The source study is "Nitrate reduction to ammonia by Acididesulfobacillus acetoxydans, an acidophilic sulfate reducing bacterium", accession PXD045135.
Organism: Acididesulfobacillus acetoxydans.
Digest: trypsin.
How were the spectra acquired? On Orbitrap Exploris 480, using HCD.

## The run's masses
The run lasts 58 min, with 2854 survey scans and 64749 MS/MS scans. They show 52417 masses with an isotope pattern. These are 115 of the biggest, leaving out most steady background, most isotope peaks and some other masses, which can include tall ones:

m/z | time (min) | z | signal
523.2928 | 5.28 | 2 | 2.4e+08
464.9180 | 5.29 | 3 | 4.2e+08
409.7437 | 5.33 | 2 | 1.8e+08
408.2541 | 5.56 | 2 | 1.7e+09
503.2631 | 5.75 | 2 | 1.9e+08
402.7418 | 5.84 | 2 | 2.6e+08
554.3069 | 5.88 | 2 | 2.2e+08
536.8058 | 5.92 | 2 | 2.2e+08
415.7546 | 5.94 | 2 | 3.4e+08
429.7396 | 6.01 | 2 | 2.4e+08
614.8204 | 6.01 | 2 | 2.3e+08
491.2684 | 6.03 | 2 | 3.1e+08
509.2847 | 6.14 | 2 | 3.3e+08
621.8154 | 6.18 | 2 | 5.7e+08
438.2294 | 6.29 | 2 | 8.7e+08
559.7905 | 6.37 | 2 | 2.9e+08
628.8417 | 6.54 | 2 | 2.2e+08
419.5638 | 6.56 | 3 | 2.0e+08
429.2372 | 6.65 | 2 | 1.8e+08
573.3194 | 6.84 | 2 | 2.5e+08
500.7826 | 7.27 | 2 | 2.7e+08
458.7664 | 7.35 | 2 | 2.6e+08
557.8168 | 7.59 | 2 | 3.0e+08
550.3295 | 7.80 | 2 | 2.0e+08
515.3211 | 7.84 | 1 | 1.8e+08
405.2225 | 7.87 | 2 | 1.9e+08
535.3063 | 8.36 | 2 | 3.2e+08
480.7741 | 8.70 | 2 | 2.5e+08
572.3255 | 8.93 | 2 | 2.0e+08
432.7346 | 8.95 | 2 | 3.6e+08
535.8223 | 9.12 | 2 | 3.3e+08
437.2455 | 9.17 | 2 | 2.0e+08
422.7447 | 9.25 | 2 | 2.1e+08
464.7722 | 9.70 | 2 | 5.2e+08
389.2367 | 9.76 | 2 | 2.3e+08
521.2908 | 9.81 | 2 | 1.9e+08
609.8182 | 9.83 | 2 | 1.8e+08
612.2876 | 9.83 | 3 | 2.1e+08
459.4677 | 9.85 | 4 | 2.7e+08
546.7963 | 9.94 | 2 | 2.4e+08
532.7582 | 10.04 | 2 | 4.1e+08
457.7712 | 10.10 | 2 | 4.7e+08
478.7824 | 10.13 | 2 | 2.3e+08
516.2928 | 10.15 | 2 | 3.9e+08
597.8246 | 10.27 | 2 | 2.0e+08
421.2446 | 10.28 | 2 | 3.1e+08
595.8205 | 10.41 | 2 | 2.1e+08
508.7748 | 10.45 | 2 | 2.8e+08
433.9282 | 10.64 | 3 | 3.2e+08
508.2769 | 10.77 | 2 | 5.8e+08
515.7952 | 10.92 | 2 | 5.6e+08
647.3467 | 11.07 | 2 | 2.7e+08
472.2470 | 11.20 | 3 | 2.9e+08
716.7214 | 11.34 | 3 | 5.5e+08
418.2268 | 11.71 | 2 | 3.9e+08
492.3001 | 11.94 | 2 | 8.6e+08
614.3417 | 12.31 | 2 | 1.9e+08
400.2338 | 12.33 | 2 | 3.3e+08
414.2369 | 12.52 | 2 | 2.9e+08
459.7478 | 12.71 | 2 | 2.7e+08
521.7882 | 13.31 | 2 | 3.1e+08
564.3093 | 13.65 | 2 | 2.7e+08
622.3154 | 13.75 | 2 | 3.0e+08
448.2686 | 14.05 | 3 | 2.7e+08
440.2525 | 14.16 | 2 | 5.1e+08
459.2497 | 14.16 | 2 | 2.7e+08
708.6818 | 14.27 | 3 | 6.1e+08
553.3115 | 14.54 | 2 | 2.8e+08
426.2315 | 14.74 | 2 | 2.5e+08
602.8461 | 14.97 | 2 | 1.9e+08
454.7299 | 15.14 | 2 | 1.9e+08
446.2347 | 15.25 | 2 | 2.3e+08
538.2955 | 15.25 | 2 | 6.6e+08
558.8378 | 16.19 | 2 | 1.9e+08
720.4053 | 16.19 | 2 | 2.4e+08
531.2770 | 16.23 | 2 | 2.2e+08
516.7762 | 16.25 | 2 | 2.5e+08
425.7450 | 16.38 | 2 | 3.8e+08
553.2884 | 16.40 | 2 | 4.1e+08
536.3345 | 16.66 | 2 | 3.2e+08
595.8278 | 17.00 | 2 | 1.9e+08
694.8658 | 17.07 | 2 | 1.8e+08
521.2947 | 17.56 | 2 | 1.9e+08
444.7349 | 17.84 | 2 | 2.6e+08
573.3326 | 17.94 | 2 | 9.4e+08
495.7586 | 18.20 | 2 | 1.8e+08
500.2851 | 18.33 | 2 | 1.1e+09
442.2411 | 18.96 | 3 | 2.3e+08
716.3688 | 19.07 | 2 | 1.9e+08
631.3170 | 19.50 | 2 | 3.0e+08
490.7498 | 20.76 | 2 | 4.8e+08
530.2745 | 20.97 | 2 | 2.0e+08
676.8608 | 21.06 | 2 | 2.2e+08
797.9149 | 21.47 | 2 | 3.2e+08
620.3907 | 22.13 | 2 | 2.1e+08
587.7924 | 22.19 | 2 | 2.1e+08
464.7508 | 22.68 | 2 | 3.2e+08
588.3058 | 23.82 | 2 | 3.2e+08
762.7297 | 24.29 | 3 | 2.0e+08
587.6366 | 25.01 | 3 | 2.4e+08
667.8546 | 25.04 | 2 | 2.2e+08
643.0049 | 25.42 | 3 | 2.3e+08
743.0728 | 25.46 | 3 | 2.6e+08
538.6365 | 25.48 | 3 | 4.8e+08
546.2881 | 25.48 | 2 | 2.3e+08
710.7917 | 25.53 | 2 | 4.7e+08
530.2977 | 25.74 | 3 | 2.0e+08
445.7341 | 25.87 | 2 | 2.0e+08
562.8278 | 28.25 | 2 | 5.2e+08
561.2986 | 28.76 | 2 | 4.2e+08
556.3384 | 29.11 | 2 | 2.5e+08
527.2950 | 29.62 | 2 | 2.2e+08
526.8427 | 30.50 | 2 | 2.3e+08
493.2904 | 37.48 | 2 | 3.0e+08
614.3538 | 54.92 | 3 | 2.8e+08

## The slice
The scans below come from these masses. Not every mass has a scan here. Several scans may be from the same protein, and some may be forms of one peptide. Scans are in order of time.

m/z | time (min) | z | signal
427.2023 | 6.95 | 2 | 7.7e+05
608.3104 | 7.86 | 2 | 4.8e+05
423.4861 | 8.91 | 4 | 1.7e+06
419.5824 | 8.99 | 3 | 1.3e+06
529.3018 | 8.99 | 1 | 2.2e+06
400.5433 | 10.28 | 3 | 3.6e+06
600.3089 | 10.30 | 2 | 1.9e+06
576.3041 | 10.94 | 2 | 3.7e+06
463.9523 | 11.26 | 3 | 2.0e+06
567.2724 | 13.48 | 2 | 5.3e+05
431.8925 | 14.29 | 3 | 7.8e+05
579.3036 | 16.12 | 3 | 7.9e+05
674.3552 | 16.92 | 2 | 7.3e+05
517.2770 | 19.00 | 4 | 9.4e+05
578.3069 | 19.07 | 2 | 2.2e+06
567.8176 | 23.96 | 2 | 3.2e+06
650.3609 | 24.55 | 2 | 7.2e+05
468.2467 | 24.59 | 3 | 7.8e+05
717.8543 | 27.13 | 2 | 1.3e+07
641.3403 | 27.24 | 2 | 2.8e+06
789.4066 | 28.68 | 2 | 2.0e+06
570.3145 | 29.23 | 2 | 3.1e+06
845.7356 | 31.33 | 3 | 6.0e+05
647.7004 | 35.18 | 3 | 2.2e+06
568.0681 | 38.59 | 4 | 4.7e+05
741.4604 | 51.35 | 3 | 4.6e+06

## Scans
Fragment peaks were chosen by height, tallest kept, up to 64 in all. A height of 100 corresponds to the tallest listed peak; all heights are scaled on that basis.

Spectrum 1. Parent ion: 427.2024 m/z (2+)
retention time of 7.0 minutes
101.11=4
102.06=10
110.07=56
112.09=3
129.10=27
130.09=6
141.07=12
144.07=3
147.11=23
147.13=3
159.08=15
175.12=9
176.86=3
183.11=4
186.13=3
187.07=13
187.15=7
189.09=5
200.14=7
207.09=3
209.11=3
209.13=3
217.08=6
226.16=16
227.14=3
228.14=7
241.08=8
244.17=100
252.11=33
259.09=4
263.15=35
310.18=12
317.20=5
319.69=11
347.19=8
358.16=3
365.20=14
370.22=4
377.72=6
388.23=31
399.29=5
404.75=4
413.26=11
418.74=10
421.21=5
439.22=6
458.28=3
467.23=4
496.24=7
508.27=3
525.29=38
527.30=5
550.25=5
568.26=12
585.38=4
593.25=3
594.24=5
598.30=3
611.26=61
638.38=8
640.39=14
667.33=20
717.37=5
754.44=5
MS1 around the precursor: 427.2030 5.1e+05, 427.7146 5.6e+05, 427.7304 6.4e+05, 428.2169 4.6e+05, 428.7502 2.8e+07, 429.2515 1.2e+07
Annotation:
101.11,imm(K)
102.06,imm(E)
129.10,y1-18
130.09,y1-17
147.11,y1
159.08,a2
187.07,b2
310.18,y2
421.21,y3-18
439.22,y3
550.25,y4-18
568.26,y4
667.33,y5
Possible peptides:
1) GEVEEYK 90%
Protein: Glutamate synthase, alpha subunit, C-terminal (DEACI_1344, A0A8S0WX29)

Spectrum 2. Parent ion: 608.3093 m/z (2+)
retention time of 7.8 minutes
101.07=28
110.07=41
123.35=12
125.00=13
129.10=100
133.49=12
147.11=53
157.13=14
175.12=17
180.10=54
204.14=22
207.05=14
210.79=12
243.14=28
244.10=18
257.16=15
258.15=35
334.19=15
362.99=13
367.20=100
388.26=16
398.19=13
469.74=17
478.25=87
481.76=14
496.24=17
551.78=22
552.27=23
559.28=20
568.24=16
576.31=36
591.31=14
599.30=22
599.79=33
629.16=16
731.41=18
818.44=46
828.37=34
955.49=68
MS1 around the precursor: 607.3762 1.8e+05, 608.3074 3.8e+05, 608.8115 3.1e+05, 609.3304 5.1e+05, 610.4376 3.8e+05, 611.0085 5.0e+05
Annotation:
101.07,imm(Q)
110.07,imm(H)
129.10,y1-18
147.11,y1
257.16,y2-18
258.15,y2-17
334.19,b3-64
388.26,y3
398.19,b3
469.74,y8-17(2+)
478.25,y8(2+)
551.78,y9(2+)
576.31,prec-64(2+)
599.79,prec-17(2+)
731.41,y6
818.44,y7
828.37,b7
955.49,y8
Possible peptides:
1) LM[Oxidation]HSEVDIQK 90%
Protein: Antitoxin (DEACI_1997, A0A8S0WZZ1)

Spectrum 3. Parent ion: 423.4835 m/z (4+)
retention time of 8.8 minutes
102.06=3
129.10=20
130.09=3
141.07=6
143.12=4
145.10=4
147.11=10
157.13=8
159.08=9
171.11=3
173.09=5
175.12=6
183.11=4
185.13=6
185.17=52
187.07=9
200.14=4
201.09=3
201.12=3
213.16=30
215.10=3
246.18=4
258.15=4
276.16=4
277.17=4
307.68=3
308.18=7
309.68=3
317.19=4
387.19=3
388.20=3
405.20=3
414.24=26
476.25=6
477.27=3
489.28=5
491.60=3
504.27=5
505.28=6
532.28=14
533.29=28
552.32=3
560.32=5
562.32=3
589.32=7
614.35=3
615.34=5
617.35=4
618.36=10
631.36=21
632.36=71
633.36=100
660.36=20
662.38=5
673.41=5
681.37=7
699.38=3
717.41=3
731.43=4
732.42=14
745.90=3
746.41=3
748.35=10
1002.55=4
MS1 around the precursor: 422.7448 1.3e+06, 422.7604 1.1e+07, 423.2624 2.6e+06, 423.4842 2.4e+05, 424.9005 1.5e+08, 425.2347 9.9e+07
Annotation:
102.06,imm(E)
129.10,y1-18
130.09,y1-17
143.12,a2
147.11,y1
171.11,b2
258.15,b3
562.32,y5
1002.55,y9
Possible peptides:
1) VASTAMKPETLDAKTK 90%
Protein: Carboxymuconolactone decarboxylase (DEACI_0858, A0A8S0XAP5)

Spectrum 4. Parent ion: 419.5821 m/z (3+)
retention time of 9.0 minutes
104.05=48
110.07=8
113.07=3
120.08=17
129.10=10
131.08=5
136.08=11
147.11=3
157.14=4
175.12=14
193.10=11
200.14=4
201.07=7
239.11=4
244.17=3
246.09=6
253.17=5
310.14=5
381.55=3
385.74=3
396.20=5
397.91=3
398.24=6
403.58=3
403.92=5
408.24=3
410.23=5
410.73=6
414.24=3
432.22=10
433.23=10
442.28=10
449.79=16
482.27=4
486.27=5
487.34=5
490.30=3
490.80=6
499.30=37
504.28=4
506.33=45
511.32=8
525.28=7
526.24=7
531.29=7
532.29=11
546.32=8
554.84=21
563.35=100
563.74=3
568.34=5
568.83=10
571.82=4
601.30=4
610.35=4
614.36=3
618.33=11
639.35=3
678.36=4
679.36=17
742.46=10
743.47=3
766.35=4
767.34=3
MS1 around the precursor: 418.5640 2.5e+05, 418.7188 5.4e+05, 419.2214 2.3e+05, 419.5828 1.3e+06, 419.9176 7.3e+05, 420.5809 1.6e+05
Annotation:
104.05,imm(M)
129.10,y1-18
147.11,y1
200.14,y3-17(2+)
244.17,y4(2+)
246.09,b2
449.79,y8(2+)
487.34,y4
506.33,y9(2+)
554.84,y10-17(2+)
563.35,y10(2+)
742.46,y7
Possible peptides:
1) MNIRPSAAIRK 99%
Protein: Antitoxin (DEACI_1997, A0A8S0WZZ1)

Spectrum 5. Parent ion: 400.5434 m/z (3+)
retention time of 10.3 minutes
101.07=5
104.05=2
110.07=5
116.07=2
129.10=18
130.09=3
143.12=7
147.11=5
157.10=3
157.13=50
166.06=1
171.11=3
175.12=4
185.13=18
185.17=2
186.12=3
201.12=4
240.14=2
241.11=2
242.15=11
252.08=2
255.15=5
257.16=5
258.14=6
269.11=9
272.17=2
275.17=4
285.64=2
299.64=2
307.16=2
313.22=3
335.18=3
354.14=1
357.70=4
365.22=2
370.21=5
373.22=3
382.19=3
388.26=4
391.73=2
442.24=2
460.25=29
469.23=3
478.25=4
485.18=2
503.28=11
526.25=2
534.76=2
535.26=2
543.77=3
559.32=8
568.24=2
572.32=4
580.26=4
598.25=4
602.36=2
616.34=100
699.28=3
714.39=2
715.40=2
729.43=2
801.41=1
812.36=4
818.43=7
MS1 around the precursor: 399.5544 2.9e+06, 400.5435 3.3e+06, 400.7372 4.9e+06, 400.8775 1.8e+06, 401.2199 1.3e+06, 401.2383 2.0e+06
Relative to scan 2, this peptide measures about 16.00 Da lighter. The peaks in common include that scan's y1, y3, y7 and y8(2+). Moved by the same mass, divided by the ion's charge: that scan's b3 to 382.19, b7 to 812.36, y9(2+) to 543.77.
Annotation:
101.07,imm(Q)
104.05,imm(M)
110.07,imm(H)
129.10,y1-18
130.09,y1-17
147.11,y1
257.16,y2-18
258.14,y2-17
275.17,y2
299.64,b5(2+)
382.19,b3
388.26,y3
478.25,y8(2+)
503.28,y4
534.76,y9-18(2+)
535.26,y9-18(2+) 13C
543.77,y9(2+)
580.26,b5-18
602.36,y5
812.36,b7
818.43,y7
Possible peptides:
1) LMHSEVDIQK 99%
Protein: Antitoxin (DEACI_1997, A0A8S0WZZ1)
Probably mixed in: ALGVSTPR [z=2] - y1 175.12, b2 185.13, b3 242.15, y2 272.17, y3 373.22, y4 460.25, y5 559.32, y6 616.34, y7 729.43

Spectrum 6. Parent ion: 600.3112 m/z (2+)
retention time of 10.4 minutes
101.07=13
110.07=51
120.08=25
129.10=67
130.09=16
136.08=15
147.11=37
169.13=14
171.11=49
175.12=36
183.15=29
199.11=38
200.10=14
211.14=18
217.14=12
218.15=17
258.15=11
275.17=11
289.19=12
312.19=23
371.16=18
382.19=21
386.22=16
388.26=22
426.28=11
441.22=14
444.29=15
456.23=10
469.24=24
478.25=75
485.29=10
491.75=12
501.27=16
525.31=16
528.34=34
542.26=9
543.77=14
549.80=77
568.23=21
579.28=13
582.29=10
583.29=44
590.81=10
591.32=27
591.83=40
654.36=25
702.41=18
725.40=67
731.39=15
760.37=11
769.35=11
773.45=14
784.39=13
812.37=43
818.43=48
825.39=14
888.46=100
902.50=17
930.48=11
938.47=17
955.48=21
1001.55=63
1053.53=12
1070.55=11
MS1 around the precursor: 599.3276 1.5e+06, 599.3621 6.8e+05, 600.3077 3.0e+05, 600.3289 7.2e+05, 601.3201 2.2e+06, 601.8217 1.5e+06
Same neutral mass as scan 5, in a different charge state and at about the same time. Recurring here: scan 5's b3, b7, y1, y2, y3, y7, y8(2+) and y9(2+).
Annotation:
101.07,imm(Q)
110.07,imm(H)
129.10,y1-18
130.09,y1-17
147.11,y1
217.14,a2
258.15,y2-17
275.17,y2
382.19,b3
388.26,y3
469.24,y8-18(2+)
478.25,y8(2+)
543.77,y9(2+)
731.39,y6
812.37,b7
818.43,y7
955.48,y8
Possible peptides:
1) LMHSEVDIQK 99%
Protein: Antitoxin (DEACI_1997, A0A8S0WZZ1)
Probably mixed in: TPLYAEHVAAK [z=2] - b2 199.11, y2 218.15, y3 289.19, b3 312.19, y5 525.31, y6 654.36, y7 725.40, y8 888.46

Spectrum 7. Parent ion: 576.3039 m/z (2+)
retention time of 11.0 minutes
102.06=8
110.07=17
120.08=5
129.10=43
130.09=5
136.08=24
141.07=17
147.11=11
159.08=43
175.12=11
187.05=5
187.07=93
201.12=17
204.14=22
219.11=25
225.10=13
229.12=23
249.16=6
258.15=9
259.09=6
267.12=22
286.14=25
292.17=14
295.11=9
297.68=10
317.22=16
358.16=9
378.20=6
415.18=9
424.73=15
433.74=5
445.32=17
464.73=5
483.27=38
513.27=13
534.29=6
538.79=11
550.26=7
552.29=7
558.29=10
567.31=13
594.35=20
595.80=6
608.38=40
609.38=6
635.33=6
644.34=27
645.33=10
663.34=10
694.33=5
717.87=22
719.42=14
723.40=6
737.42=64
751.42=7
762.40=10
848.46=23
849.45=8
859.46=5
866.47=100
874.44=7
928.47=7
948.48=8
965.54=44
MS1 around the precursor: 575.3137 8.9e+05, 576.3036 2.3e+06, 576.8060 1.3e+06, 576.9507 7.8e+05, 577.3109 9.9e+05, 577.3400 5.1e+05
Against scan 1, the neutral mass is about 298.20 Da heavier. Recurring here: scan 1's b2 and y1. Shifted by that mass: that scan's y2 to 608.38 (y5 here), y3 to 737.42 (y6 here), y4 to 866.47 (y7 here), y5 to 965.54 (y8 here).
Annotation:
102.06,imm(E)
129.10,y1-18
130.09,y1-17
136.08,imm(Y)
147.11,y1
159.08,a2
187.07,b2
201.12,int EV-28
204.14,y2
229.12,int EV
258.15,a3
259.09,int EE
286.14,b3
292.17,int YK
317.22,y3
358.16,int EVE
415.18,b4
424.73,y7-18(2+)
433.74,y7(2+)
445.32,y4
483.27,y8(2+)
534.29,int EYKL
538.79,y9-18(2+)
608.38,y5
719.42,y6-18
737.42,y6
848.46,y7-18
849.45,y7-17
866.47,y7
948.48,b8
965.54,y8
Possible peptides:
1) GEVEEYKLGK 99%
Protein: Glutamate synthase, alpha subunit, C-terminal (DEACI_1344, A0A8S0WX29)

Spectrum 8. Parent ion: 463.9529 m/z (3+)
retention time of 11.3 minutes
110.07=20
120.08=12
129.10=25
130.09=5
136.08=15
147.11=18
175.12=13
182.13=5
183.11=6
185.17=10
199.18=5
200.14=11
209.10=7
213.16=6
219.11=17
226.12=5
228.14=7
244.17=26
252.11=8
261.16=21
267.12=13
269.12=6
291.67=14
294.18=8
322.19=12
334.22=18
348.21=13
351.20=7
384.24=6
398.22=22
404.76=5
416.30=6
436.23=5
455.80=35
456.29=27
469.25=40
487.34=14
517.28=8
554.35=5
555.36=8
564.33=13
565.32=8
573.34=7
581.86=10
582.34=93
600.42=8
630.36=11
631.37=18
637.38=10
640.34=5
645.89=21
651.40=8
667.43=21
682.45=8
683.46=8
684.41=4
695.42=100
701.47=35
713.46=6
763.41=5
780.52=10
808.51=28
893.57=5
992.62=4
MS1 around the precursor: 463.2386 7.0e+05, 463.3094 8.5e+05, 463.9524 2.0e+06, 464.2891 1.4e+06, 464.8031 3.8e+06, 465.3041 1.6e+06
Annotation:
110.07,imm(H)
129.10,y1-18
130.09,y1-17
147.11,y1
200.14,a2
209.10,int AH
228.14,b2
252.11,int HN
261.16,y2
291.67,b5(2+)
322.19,int LAH
348.21,b6(2+)
384.24,b3
398.22,y3
404.76,b7(2+)
436.23,int LAHN
469.25,y4
554.35,a5
564.33,b5-18
573.34,y10-17(2+)
581.86,y10(2+)
582.34,b5
637.38,y11-17(2+)
645.89,y11(2+)
667.43,a6
695.42,b6
780.52,a7
808.51,b7
992.62,b9
Possible peptides:
1) VQRPTLILAHNK 99%
Protein: UvrABC system protein B (uvrB, A0A8S0XAC8)
Probably mixed in: QVTLAIKR [z=2] - y1 175.12, y3 416.30, y4 487.34, y5 600.42, y6 701.47

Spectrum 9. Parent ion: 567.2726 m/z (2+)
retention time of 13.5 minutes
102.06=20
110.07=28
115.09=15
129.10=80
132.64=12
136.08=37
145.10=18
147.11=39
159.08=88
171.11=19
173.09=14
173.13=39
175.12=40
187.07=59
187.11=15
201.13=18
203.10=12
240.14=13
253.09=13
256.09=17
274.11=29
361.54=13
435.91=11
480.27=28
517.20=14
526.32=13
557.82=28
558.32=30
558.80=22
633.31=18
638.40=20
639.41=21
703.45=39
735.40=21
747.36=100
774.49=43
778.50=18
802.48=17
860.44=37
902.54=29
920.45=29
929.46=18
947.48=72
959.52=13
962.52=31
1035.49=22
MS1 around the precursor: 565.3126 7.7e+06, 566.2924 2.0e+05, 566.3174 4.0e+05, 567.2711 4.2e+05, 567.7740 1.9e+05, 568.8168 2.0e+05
Annotation:
102.06,imm(E)
129.10,y1-18
147.11,y1
159.08,a2
187.07,b2
256.09,b3-18
274.11,b3
633.31,y5
747.36,y6
860.44,y7
929.46,y8-18
947.48,y8
Possible peptides:
1) DASINDEIEK 99%
Protein: UvrABC system protein B (uvrB, A0A8S0XAC8)

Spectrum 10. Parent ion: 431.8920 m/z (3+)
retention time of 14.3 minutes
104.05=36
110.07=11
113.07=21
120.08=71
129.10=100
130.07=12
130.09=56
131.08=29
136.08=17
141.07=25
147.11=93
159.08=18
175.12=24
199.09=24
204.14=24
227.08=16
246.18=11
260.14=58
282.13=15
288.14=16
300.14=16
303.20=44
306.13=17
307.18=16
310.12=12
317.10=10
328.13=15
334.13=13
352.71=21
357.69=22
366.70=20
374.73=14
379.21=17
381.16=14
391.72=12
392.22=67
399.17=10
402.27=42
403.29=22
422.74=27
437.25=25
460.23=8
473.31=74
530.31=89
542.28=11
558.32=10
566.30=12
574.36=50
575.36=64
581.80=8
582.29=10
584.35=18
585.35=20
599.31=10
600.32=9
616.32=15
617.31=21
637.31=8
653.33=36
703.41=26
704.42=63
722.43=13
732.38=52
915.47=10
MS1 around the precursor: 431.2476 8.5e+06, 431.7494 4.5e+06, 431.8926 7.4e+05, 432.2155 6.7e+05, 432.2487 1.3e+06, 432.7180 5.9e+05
Annotation:
110.07,imm(H)
136.08,imm(Y)
175.12,y1
379.21,b3
437.25,y3
542.28,b4
566.30,y4
581.80,y9-18(2+)
582.29,y9-18(2+) 13C
653.33,y5
915.47,y7
Possible peptides:
1) IQHYVSEYVR 90%
Protein: Glutamate synthase, alpha subunit, C-terminal (DEACI_1344, A0A8S0WX29)

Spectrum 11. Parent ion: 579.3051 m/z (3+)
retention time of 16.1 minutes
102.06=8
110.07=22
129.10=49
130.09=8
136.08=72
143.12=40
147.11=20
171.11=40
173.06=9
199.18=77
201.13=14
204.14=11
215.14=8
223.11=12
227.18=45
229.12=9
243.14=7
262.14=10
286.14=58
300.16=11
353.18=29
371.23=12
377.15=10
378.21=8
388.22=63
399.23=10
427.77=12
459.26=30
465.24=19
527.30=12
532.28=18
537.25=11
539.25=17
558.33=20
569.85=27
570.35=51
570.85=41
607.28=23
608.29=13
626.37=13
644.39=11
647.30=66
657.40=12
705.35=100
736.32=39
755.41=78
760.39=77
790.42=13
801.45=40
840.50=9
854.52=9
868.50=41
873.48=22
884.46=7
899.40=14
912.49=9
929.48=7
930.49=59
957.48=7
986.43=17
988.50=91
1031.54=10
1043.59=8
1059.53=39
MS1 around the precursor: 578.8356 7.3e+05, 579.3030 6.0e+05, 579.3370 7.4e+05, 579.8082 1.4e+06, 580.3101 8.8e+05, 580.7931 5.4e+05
Annotation:
102.06,imm(E)
129.10,y1-18
130.09,y1-17
136.08,imm(Y)
147.11,y1
353.18,y7(2+)
378.21,b7(2+)
527.30,b5
537.25,y5
608.29,y6
626.37,b6
705.35,y7
755.41,b7
840.50,a8
868.50,b8
Possible peptides:
1) VRGDVVEIYPASSSEK 99%
Protein: UvrABC system protein B (uvrB, A0A8S0XAC8)
Probably mixed in: VADLIDANAEK [z=2] - b2 171.11, b3 286.14, y5 532.28, y6 647.30, y7 760.39, y8 873.48, y9 988.50, y10 1059.53

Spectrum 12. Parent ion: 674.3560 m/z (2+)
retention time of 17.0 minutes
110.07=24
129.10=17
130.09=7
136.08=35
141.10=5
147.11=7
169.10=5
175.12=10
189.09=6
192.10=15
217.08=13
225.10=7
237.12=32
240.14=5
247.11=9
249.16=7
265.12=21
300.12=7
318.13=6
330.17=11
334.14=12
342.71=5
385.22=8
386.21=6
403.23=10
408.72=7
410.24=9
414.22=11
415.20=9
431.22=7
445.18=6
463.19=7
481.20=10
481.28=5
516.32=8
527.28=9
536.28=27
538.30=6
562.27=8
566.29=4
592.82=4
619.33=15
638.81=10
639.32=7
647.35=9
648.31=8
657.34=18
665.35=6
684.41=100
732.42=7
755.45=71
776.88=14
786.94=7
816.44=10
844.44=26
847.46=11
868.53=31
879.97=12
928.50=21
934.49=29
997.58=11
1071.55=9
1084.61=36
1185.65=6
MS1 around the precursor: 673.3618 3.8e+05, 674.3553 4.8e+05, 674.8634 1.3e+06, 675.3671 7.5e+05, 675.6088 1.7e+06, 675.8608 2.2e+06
Annotation:
110.07,imm(H)
136.08,imm(Y)
175.12,y1
249.16,a2
330.17,int DIT
414.22,b3
431.22,int DITT
527.28,y9-18(2+)
536.28,y9(2+)
592.82,y10(2+)
619.33,y5
665.35,prec-18(2+)
732.42,y6
847.46,y7
934.49,y8
1071.55,y9
Possible peptides:
1) YLHSDITTLER 99%
Protein: UvrABC system protein B (uvrB, A0A8S0XAC8)
Probably mixed in: YTSEIAPALQQK [z=2] - y1 147.11, b2 265.12, y3 403.23, b4 481.20, y6 684.41, y7 755.45, y8 868.53, y10 1084.61, y11 1185.65

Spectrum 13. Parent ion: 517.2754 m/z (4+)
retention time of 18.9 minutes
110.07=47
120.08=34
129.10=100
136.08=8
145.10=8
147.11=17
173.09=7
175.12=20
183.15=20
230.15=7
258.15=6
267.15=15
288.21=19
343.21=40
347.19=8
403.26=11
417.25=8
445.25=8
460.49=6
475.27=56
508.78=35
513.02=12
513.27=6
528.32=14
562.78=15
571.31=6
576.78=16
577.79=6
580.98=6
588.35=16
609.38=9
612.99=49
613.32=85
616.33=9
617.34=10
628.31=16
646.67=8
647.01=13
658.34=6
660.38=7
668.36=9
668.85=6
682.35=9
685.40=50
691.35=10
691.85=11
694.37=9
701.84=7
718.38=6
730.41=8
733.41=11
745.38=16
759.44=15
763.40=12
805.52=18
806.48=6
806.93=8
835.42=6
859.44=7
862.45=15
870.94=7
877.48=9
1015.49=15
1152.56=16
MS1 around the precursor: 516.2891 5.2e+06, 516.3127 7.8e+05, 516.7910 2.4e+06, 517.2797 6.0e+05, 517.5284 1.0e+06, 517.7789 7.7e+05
Annotation:
110.07,imm(H)
120.08,imm(F)
175.12,y1
230.15,b2
343.21,y7(2+)
475.27,y5
513.02,prec-17(4+)
513.27,b5
588.35,y6
612.99,y17(3+)
613.32,y17(3+) 13C
646.67,y18(3+)
647.01,y18(3+) 13C
682.35,b12-18(2+)
685.40,y7
691.35,b12(2+)
691.85,b12(2+) 13C
Possible peptides:
1) KTPEGEFRDIAHPISAAAR 90%
Protein: Putative septation protein SpoVG (spoVG, A0A8S0X393)

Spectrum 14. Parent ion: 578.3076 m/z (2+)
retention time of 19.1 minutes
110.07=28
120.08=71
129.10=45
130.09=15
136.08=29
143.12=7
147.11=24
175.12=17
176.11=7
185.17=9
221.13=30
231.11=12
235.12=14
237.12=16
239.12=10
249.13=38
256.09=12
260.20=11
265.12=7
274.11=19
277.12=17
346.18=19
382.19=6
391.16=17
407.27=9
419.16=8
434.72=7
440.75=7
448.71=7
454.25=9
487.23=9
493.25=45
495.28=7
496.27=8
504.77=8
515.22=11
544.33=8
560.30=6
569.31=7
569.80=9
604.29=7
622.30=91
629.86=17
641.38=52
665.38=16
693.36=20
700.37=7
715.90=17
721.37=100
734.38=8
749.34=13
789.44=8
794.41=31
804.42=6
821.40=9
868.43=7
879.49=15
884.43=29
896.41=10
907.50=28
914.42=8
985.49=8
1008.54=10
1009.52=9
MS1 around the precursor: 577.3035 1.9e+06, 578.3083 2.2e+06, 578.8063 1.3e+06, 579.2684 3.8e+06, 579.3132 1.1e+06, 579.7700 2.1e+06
Annotation:
120.08,imm(F)
129.10,y1-18
130.09,y1-17
147.11,y1
221.13,a2
231.11,b2-18
249.13,b2
454.25,y8(2+)
569.31,prec-18(2+)
569.80,prec-17(2+)
907.50,y8
1009.52,b9
Possible peptides:
1) TFTM[Oxidation]ANLITK 60%
2) none of these 40%
Protein: UvrABC system protein B (uvrB, A0A8S0XAC8), if the peptide is right
Probably mixed in: GDTYVEFGGGR [z=2] - y1 175.12, b3 274.11, y4 346.18, y5 493.25, y6 622.30, y7 721.37, y8 884.43

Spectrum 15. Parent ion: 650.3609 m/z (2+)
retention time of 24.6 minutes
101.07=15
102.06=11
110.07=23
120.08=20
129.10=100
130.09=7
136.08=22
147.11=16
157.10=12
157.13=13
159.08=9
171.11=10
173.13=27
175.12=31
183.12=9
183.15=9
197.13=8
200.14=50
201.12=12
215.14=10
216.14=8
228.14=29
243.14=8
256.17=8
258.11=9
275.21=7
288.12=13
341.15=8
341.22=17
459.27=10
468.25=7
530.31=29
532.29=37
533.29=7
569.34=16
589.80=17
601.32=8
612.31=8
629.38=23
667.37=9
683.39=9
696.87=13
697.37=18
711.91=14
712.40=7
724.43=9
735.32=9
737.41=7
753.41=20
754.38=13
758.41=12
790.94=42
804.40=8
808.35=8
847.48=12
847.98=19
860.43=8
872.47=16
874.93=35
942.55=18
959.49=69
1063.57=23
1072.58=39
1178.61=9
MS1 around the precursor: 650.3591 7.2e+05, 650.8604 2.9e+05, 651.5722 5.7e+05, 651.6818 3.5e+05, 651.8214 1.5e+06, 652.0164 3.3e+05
Annotation:
102.06,imm(E)
175.12,y1
200.14,a2
228.14,b2
341.22,b3
459.27,y4
530.31,y5
629.38,y6
758.41,y7
872.47,y8
959.49,y9
1072.58,y10
Possible peptides:
1) NLLSNEVAGNIR 99%
Protein: FCD domain protein (DEACI_0475, A0A8S0XD87)

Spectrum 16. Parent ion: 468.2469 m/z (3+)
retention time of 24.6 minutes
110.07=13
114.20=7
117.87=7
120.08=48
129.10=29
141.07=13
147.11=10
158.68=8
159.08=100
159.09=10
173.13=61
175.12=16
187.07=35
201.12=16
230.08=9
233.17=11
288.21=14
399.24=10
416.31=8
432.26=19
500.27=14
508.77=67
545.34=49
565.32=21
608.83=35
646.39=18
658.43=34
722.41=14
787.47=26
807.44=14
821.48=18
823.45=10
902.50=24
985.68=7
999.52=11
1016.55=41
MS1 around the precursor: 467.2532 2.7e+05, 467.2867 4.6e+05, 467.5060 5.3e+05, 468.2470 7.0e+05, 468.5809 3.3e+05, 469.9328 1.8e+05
Relative to scan 9, the neutral mass is about 269.19 Da heavier. Recurring here: scan 9's b2. Moved by the same mass: that scan's y1 to 416.31 (y3 here), y5 to 902.50 (y7 here), y6 to 1016.55 (y8 here).
Annotation:
159.08,a2
173.13,int SI-28
175.12,y1
187.07,b2
201.12,int SI
230.08,int ND
288.21,y2
416.31,y3
500.27,y8-17(2+)
508.77,y8(2+)
545.34,y4
565.32,y9(2+)
608.83,y10(2+)
658.43,y5
787.47,y6
902.50,y7
999.52,y8-17
1016.55,y8
Possible peptides:
1) DASINDEIEKLR 99%
Protein: UvrABC system protein B (uvrB, A0A8S0XAC8)

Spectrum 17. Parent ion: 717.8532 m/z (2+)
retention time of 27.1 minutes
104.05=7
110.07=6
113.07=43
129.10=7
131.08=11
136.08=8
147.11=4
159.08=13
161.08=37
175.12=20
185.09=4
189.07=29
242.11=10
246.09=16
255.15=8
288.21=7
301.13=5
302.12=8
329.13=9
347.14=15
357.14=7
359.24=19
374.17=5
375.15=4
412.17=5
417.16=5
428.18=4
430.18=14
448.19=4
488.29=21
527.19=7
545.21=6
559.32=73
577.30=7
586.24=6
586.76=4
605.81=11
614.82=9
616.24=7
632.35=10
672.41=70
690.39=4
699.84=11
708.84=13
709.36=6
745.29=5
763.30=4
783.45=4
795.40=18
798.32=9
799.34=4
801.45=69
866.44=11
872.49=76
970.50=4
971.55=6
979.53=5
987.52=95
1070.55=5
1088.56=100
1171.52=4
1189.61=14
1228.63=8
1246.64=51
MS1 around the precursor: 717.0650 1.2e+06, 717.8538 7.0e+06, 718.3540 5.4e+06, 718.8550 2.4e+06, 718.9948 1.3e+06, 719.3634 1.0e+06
Annotation:
104.05,imm(M)
131.08,int GT-28
159.08,int GT
161.08,a2
175.12,y1
189.07,b2
246.09,b3
288.21,y2
329.13,b4-18
347.14,b4
359.24,y3
375.15,int GTTD
417.16,int TDAE
430.18,b5-18
448.19,b5
488.29,y4
545.21,b6-18
559.32,y5
614.82,y12-18(2+)
616.24,b7-18
672.41,y6
708.84,prec-18(2+)
745.29,b8-18
763.30,b8
783.45,y7-18
801.45,y7
872.49,y8
987.52,y9
1070.55,y10-18
1088.56,y10
1189.61,y11
1228.63,y12-18
1246.64,y12
Possible peptides:
1) GMGTTDAEIAEALR 99%
Protein: Carboxymuconolactone decarboxylase (DEACI_0858, A0A8S0XAP5)

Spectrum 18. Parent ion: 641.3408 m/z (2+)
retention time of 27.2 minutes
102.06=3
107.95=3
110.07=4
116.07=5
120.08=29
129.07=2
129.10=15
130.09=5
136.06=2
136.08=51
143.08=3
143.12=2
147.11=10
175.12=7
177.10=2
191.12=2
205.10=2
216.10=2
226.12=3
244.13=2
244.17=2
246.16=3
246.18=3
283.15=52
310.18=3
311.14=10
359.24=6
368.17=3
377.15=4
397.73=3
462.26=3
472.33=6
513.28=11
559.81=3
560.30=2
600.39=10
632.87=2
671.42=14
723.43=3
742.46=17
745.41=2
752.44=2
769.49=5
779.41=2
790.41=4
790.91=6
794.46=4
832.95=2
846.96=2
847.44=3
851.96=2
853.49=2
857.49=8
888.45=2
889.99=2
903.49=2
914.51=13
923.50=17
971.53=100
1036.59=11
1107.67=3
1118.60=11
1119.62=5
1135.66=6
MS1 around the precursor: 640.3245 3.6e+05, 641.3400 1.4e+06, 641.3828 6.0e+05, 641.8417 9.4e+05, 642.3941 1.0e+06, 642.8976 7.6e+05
Annotation:
120.08,imm(F)
136.08,imm(Y)
143.08,int AA
175.12,y1
177.10,int FG-28
205.10,int FG
246.16,y2
283.15,a2
311.14,b2
359.24,y3
368.17,b3
377.15,int FGGD
472.33,y4
559.81,y11(2+)
600.39,y5
671.42,y6
742.46,y7
857.49,y8
914.51,y9
971.53,y10
1118.60,y11
Possible peptides:
1) YFGGDAAQILAR 99%
Protein: Glutamate synthase, alpha subunit, C-terminal (DEACI_1344, A0A8S0WX29)

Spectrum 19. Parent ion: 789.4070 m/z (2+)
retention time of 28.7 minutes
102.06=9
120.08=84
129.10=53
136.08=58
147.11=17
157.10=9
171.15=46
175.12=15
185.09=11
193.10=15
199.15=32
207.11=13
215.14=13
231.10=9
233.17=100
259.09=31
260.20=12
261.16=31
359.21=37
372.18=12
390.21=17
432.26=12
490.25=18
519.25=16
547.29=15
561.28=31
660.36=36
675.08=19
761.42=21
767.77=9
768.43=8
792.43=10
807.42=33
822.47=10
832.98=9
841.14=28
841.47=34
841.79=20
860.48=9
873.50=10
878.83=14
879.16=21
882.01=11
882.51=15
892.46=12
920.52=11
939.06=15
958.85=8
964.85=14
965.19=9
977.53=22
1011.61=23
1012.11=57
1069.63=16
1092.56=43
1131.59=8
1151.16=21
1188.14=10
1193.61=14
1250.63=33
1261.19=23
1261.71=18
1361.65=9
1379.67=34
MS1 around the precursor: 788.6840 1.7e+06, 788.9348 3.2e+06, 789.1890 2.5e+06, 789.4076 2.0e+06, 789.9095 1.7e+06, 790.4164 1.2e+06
Annotation:
102.06,imm(E)
120.08,imm(F)
171.15,a2
175.12,y1
199.15,b2
359.21,y3
490.25,y4
561.28,y5
660.36,y6
807.42,y7
977.53,y9
1092.56,y10
1193.61,y11
1250.63,y12
1361.65,y13-18
1379.67,y13
Possible peptides:
1) VVEGTN[Deamidated]GLFVAMPSR 99%
Protein: Putative septation protein SpoVG (spoVG, A0A8S0X393)

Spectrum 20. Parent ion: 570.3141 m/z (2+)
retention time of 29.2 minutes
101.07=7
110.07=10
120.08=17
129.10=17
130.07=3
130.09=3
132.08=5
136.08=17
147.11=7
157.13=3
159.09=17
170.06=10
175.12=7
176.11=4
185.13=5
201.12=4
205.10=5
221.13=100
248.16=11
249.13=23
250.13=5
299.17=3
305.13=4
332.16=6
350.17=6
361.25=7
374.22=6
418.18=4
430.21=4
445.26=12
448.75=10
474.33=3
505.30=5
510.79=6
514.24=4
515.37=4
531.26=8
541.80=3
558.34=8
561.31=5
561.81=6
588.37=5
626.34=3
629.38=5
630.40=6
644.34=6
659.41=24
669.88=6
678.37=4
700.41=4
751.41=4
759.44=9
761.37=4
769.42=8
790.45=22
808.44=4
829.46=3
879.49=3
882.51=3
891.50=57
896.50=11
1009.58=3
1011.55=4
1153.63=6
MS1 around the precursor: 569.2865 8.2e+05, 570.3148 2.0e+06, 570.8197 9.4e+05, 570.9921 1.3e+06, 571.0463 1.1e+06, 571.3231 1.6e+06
Annotation:
120.08,imm(F)
129.10,y1-18
130.09,y1-17
147.11,y1
221.13,a2
248.16,y2
249.13,b2
299.17,int ANL
332.16,b3-18
350.17,b3
361.25,y3
418.18,int TMAN
430.21,int MANL
474.33,y4
510.79,y9-18(2+)
561.31,prec-18(2+)
561.81,prec-18(2+) 13C
588.37,y5
659.41,y6
761.37,b7-18
790.45,y7
891.50,y8
Possible peptides:
1) TFTMANLITK 99%
Protein: UvrABC system protein B (uvrB, A0A8S0XAC8)
Probably mixed in: LIREQELEAALAAAGR [z=3] - y1 175.12, y4 374.22, y5 445.26, y6 558.34, y7 629.38, y8 700.41, b6 769.42, y9 829.46, b7 882.51, b8 1011.55, b10 1153.63

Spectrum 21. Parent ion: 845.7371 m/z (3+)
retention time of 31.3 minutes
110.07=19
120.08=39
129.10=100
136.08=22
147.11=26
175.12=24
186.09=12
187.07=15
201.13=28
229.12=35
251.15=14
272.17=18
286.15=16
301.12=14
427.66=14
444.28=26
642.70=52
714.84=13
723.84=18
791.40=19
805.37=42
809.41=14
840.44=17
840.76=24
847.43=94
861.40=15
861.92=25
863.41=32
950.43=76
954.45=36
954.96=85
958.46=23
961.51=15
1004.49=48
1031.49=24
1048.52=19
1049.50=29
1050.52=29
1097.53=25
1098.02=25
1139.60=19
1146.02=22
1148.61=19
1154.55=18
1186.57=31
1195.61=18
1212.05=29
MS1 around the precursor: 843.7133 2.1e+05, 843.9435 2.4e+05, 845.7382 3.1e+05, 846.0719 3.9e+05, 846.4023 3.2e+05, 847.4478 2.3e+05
Annotation:
110.07,imm(H)
136.08,imm(Y)
175.12,y1
201.13,a2
229.12,b2
301.12,int NGE
861.40,y14(2+)
863.41,y7
950.43,y8
954.45,y15(2+)
958.46,b16-17(2+)
1031.49,b17(2+)
1049.50,y9
1186.57,y10
Possible peptides:
1) IDNGEVWLYQMHVSPYEQGNR 90%
Protein: SsrA-binding protein (smpB, A0A8S0Y1M9)

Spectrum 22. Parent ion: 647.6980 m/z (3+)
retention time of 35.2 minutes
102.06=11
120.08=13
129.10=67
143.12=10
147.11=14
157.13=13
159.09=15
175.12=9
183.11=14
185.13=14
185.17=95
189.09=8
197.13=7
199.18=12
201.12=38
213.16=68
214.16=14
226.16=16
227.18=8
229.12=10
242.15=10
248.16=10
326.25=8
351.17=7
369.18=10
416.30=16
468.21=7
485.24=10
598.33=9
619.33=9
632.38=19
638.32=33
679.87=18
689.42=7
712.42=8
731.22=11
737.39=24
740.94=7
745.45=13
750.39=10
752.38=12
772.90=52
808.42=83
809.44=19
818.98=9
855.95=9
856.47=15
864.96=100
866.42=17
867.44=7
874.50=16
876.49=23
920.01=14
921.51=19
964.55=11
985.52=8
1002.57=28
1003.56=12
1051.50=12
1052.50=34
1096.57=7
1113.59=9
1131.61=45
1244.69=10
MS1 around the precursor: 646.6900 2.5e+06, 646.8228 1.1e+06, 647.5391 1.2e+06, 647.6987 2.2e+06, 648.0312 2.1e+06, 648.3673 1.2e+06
Annotation:
102.06,imm(E)
129.10,y1-18
147.11,y1
157.13,int LA-28
185.13,int LA
185.17,a2
199.18,int LL-28
213.16,b2
227.18,int LL
326.25,b3
416.30,y3
485.24,int NIEQ
632.38,y5
679.87,y11(2+)
737.39,y12(2+)
745.45,y6
772.90,y13(2+)
808.42,y14(2+)
855.95,y15-18(2+)
864.96,y15(2+)
921.51,y16(2+)
1002.57,y8
1113.59,y9-18
1131.61,y9
1244.69,y10
Possible peptides:
1) VLLAADNIEQELTDRLK 99%
Protein: UvrABC system protein B (uvrB, A0A8S0XAC8)

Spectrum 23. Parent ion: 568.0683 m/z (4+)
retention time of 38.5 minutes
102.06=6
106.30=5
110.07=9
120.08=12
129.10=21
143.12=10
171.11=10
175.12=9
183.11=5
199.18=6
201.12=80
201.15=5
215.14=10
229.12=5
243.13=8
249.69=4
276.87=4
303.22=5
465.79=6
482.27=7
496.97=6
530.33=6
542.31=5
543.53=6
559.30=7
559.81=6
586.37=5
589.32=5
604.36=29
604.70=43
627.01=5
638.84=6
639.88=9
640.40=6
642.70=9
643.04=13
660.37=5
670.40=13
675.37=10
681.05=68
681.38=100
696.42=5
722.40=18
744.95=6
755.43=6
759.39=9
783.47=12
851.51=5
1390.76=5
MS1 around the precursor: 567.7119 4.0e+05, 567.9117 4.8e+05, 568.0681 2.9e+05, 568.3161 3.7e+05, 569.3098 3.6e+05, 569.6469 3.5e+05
Annotation: no ion series assigned
Possible peptides: unidentified

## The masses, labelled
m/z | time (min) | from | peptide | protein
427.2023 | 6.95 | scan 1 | GEVEEYK | Glutamate synthase, alpha subunit, C-terminal (A0A8S0WX29)
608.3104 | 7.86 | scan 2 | LM[Oxidation]HSEVDIQK | Antitoxin (A0A8S0WZZ1)
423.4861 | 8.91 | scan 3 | VASTAMKPETLDAKTK | Carboxymuconolactone decarboxylase (A0A8S0XAP5)
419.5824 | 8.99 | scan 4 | MNIRPSAAIRK | Antitoxin (A0A8S0WZZ1)
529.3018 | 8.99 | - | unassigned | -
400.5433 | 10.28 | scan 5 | LMHSEVDIQK | Antitoxin (A0A8S0WZZ1)
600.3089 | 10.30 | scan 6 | LMHSEVDIQK | Antitoxin (A0A8S0WZZ1)
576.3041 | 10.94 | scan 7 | GEVEEYKLGK | Glutamate synthase, alpha subunit, C-terminal (A0A8S0WX29)
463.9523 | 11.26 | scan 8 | VQRPTLILAHNK | uvrB
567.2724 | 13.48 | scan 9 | DASINDEIEK | uvrB
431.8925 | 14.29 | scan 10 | IQHYVSEYVR | Glutamate synthase, alpha subunit, C-terminal (A0A8S0WX29)
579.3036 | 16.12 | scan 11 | VRGDVVEIYPASSSEK | uvrB
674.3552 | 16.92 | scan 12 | YLHSDITTLER | uvrB
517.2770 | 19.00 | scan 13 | KTPEGEFRDIAHPISAAAR | spoVG
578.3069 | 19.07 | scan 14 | TFTM[Oxidation]ANLITK (uncertain) | uvrB, if the peptide is right
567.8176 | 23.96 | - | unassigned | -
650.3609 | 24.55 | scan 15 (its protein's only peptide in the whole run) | NLLSNEVAGNIR | FCD domain protein (A0A8S0XD87) (rests on one peptide)
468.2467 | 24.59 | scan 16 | DASINDEIEKLR | uvrB
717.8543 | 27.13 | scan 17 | GMGTTDAEIAEALR | Carboxymuconolactone decarboxylase (A0A8S0XAP5)
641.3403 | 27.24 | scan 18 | YFGGDAAQILAR | Glutamate synthase, alpha subunit, C-terminal (A0A8S0WX29)
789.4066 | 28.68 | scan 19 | VVEGTN[Deamidated]GLFVAMPSR | spoVG
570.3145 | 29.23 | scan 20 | TFTMANLITK | uvrB
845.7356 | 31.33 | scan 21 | IDNGEVWLYQMHVSPYEQGNR | smpB
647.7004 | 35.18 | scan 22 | VLLAADNIEQELTDRLK | uvrB
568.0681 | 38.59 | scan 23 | unassigned | -
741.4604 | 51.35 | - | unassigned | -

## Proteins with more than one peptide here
- Scans 1, 7, 10 and 18: 4 peptides of Glutamate synthase, alpha subunit, C-terminal (DEACI_1344, A0A8S0WX29). These scans cover residues 181-190 and 205-226 of its 246 residues.
- Scans 2, 4, 5 and 6: 2 peptides of Antitoxin (DEACI_1997, A0A8S0WZZ1). These scans cover residues 2-12 and 59-68 of its 94 residues.
- Scans 3 and 17: 2 peptides of Carboxymuconolactone decarboxylase (DEACI_0858, A0A8S0XAP5). These scans cover residues 24-39 and 65-78 of its 102 residues.
- Scans 8, 9, 11, 12, 16, 20 and 22: 7 peptides of UvrABC system protein B (uvrB, A0A8S0XAC8). These scans cover residues 44-65, 110-121, 193-208, 254-270 and 472-482 of its 694 residues. Scan 14 may belong here too.
- Scans 13 and 19: 2 peptides of Putative septation protein SpoVG (spoVG, A0A8S0X393). These scans cover residues 36-69 of its 84 residues.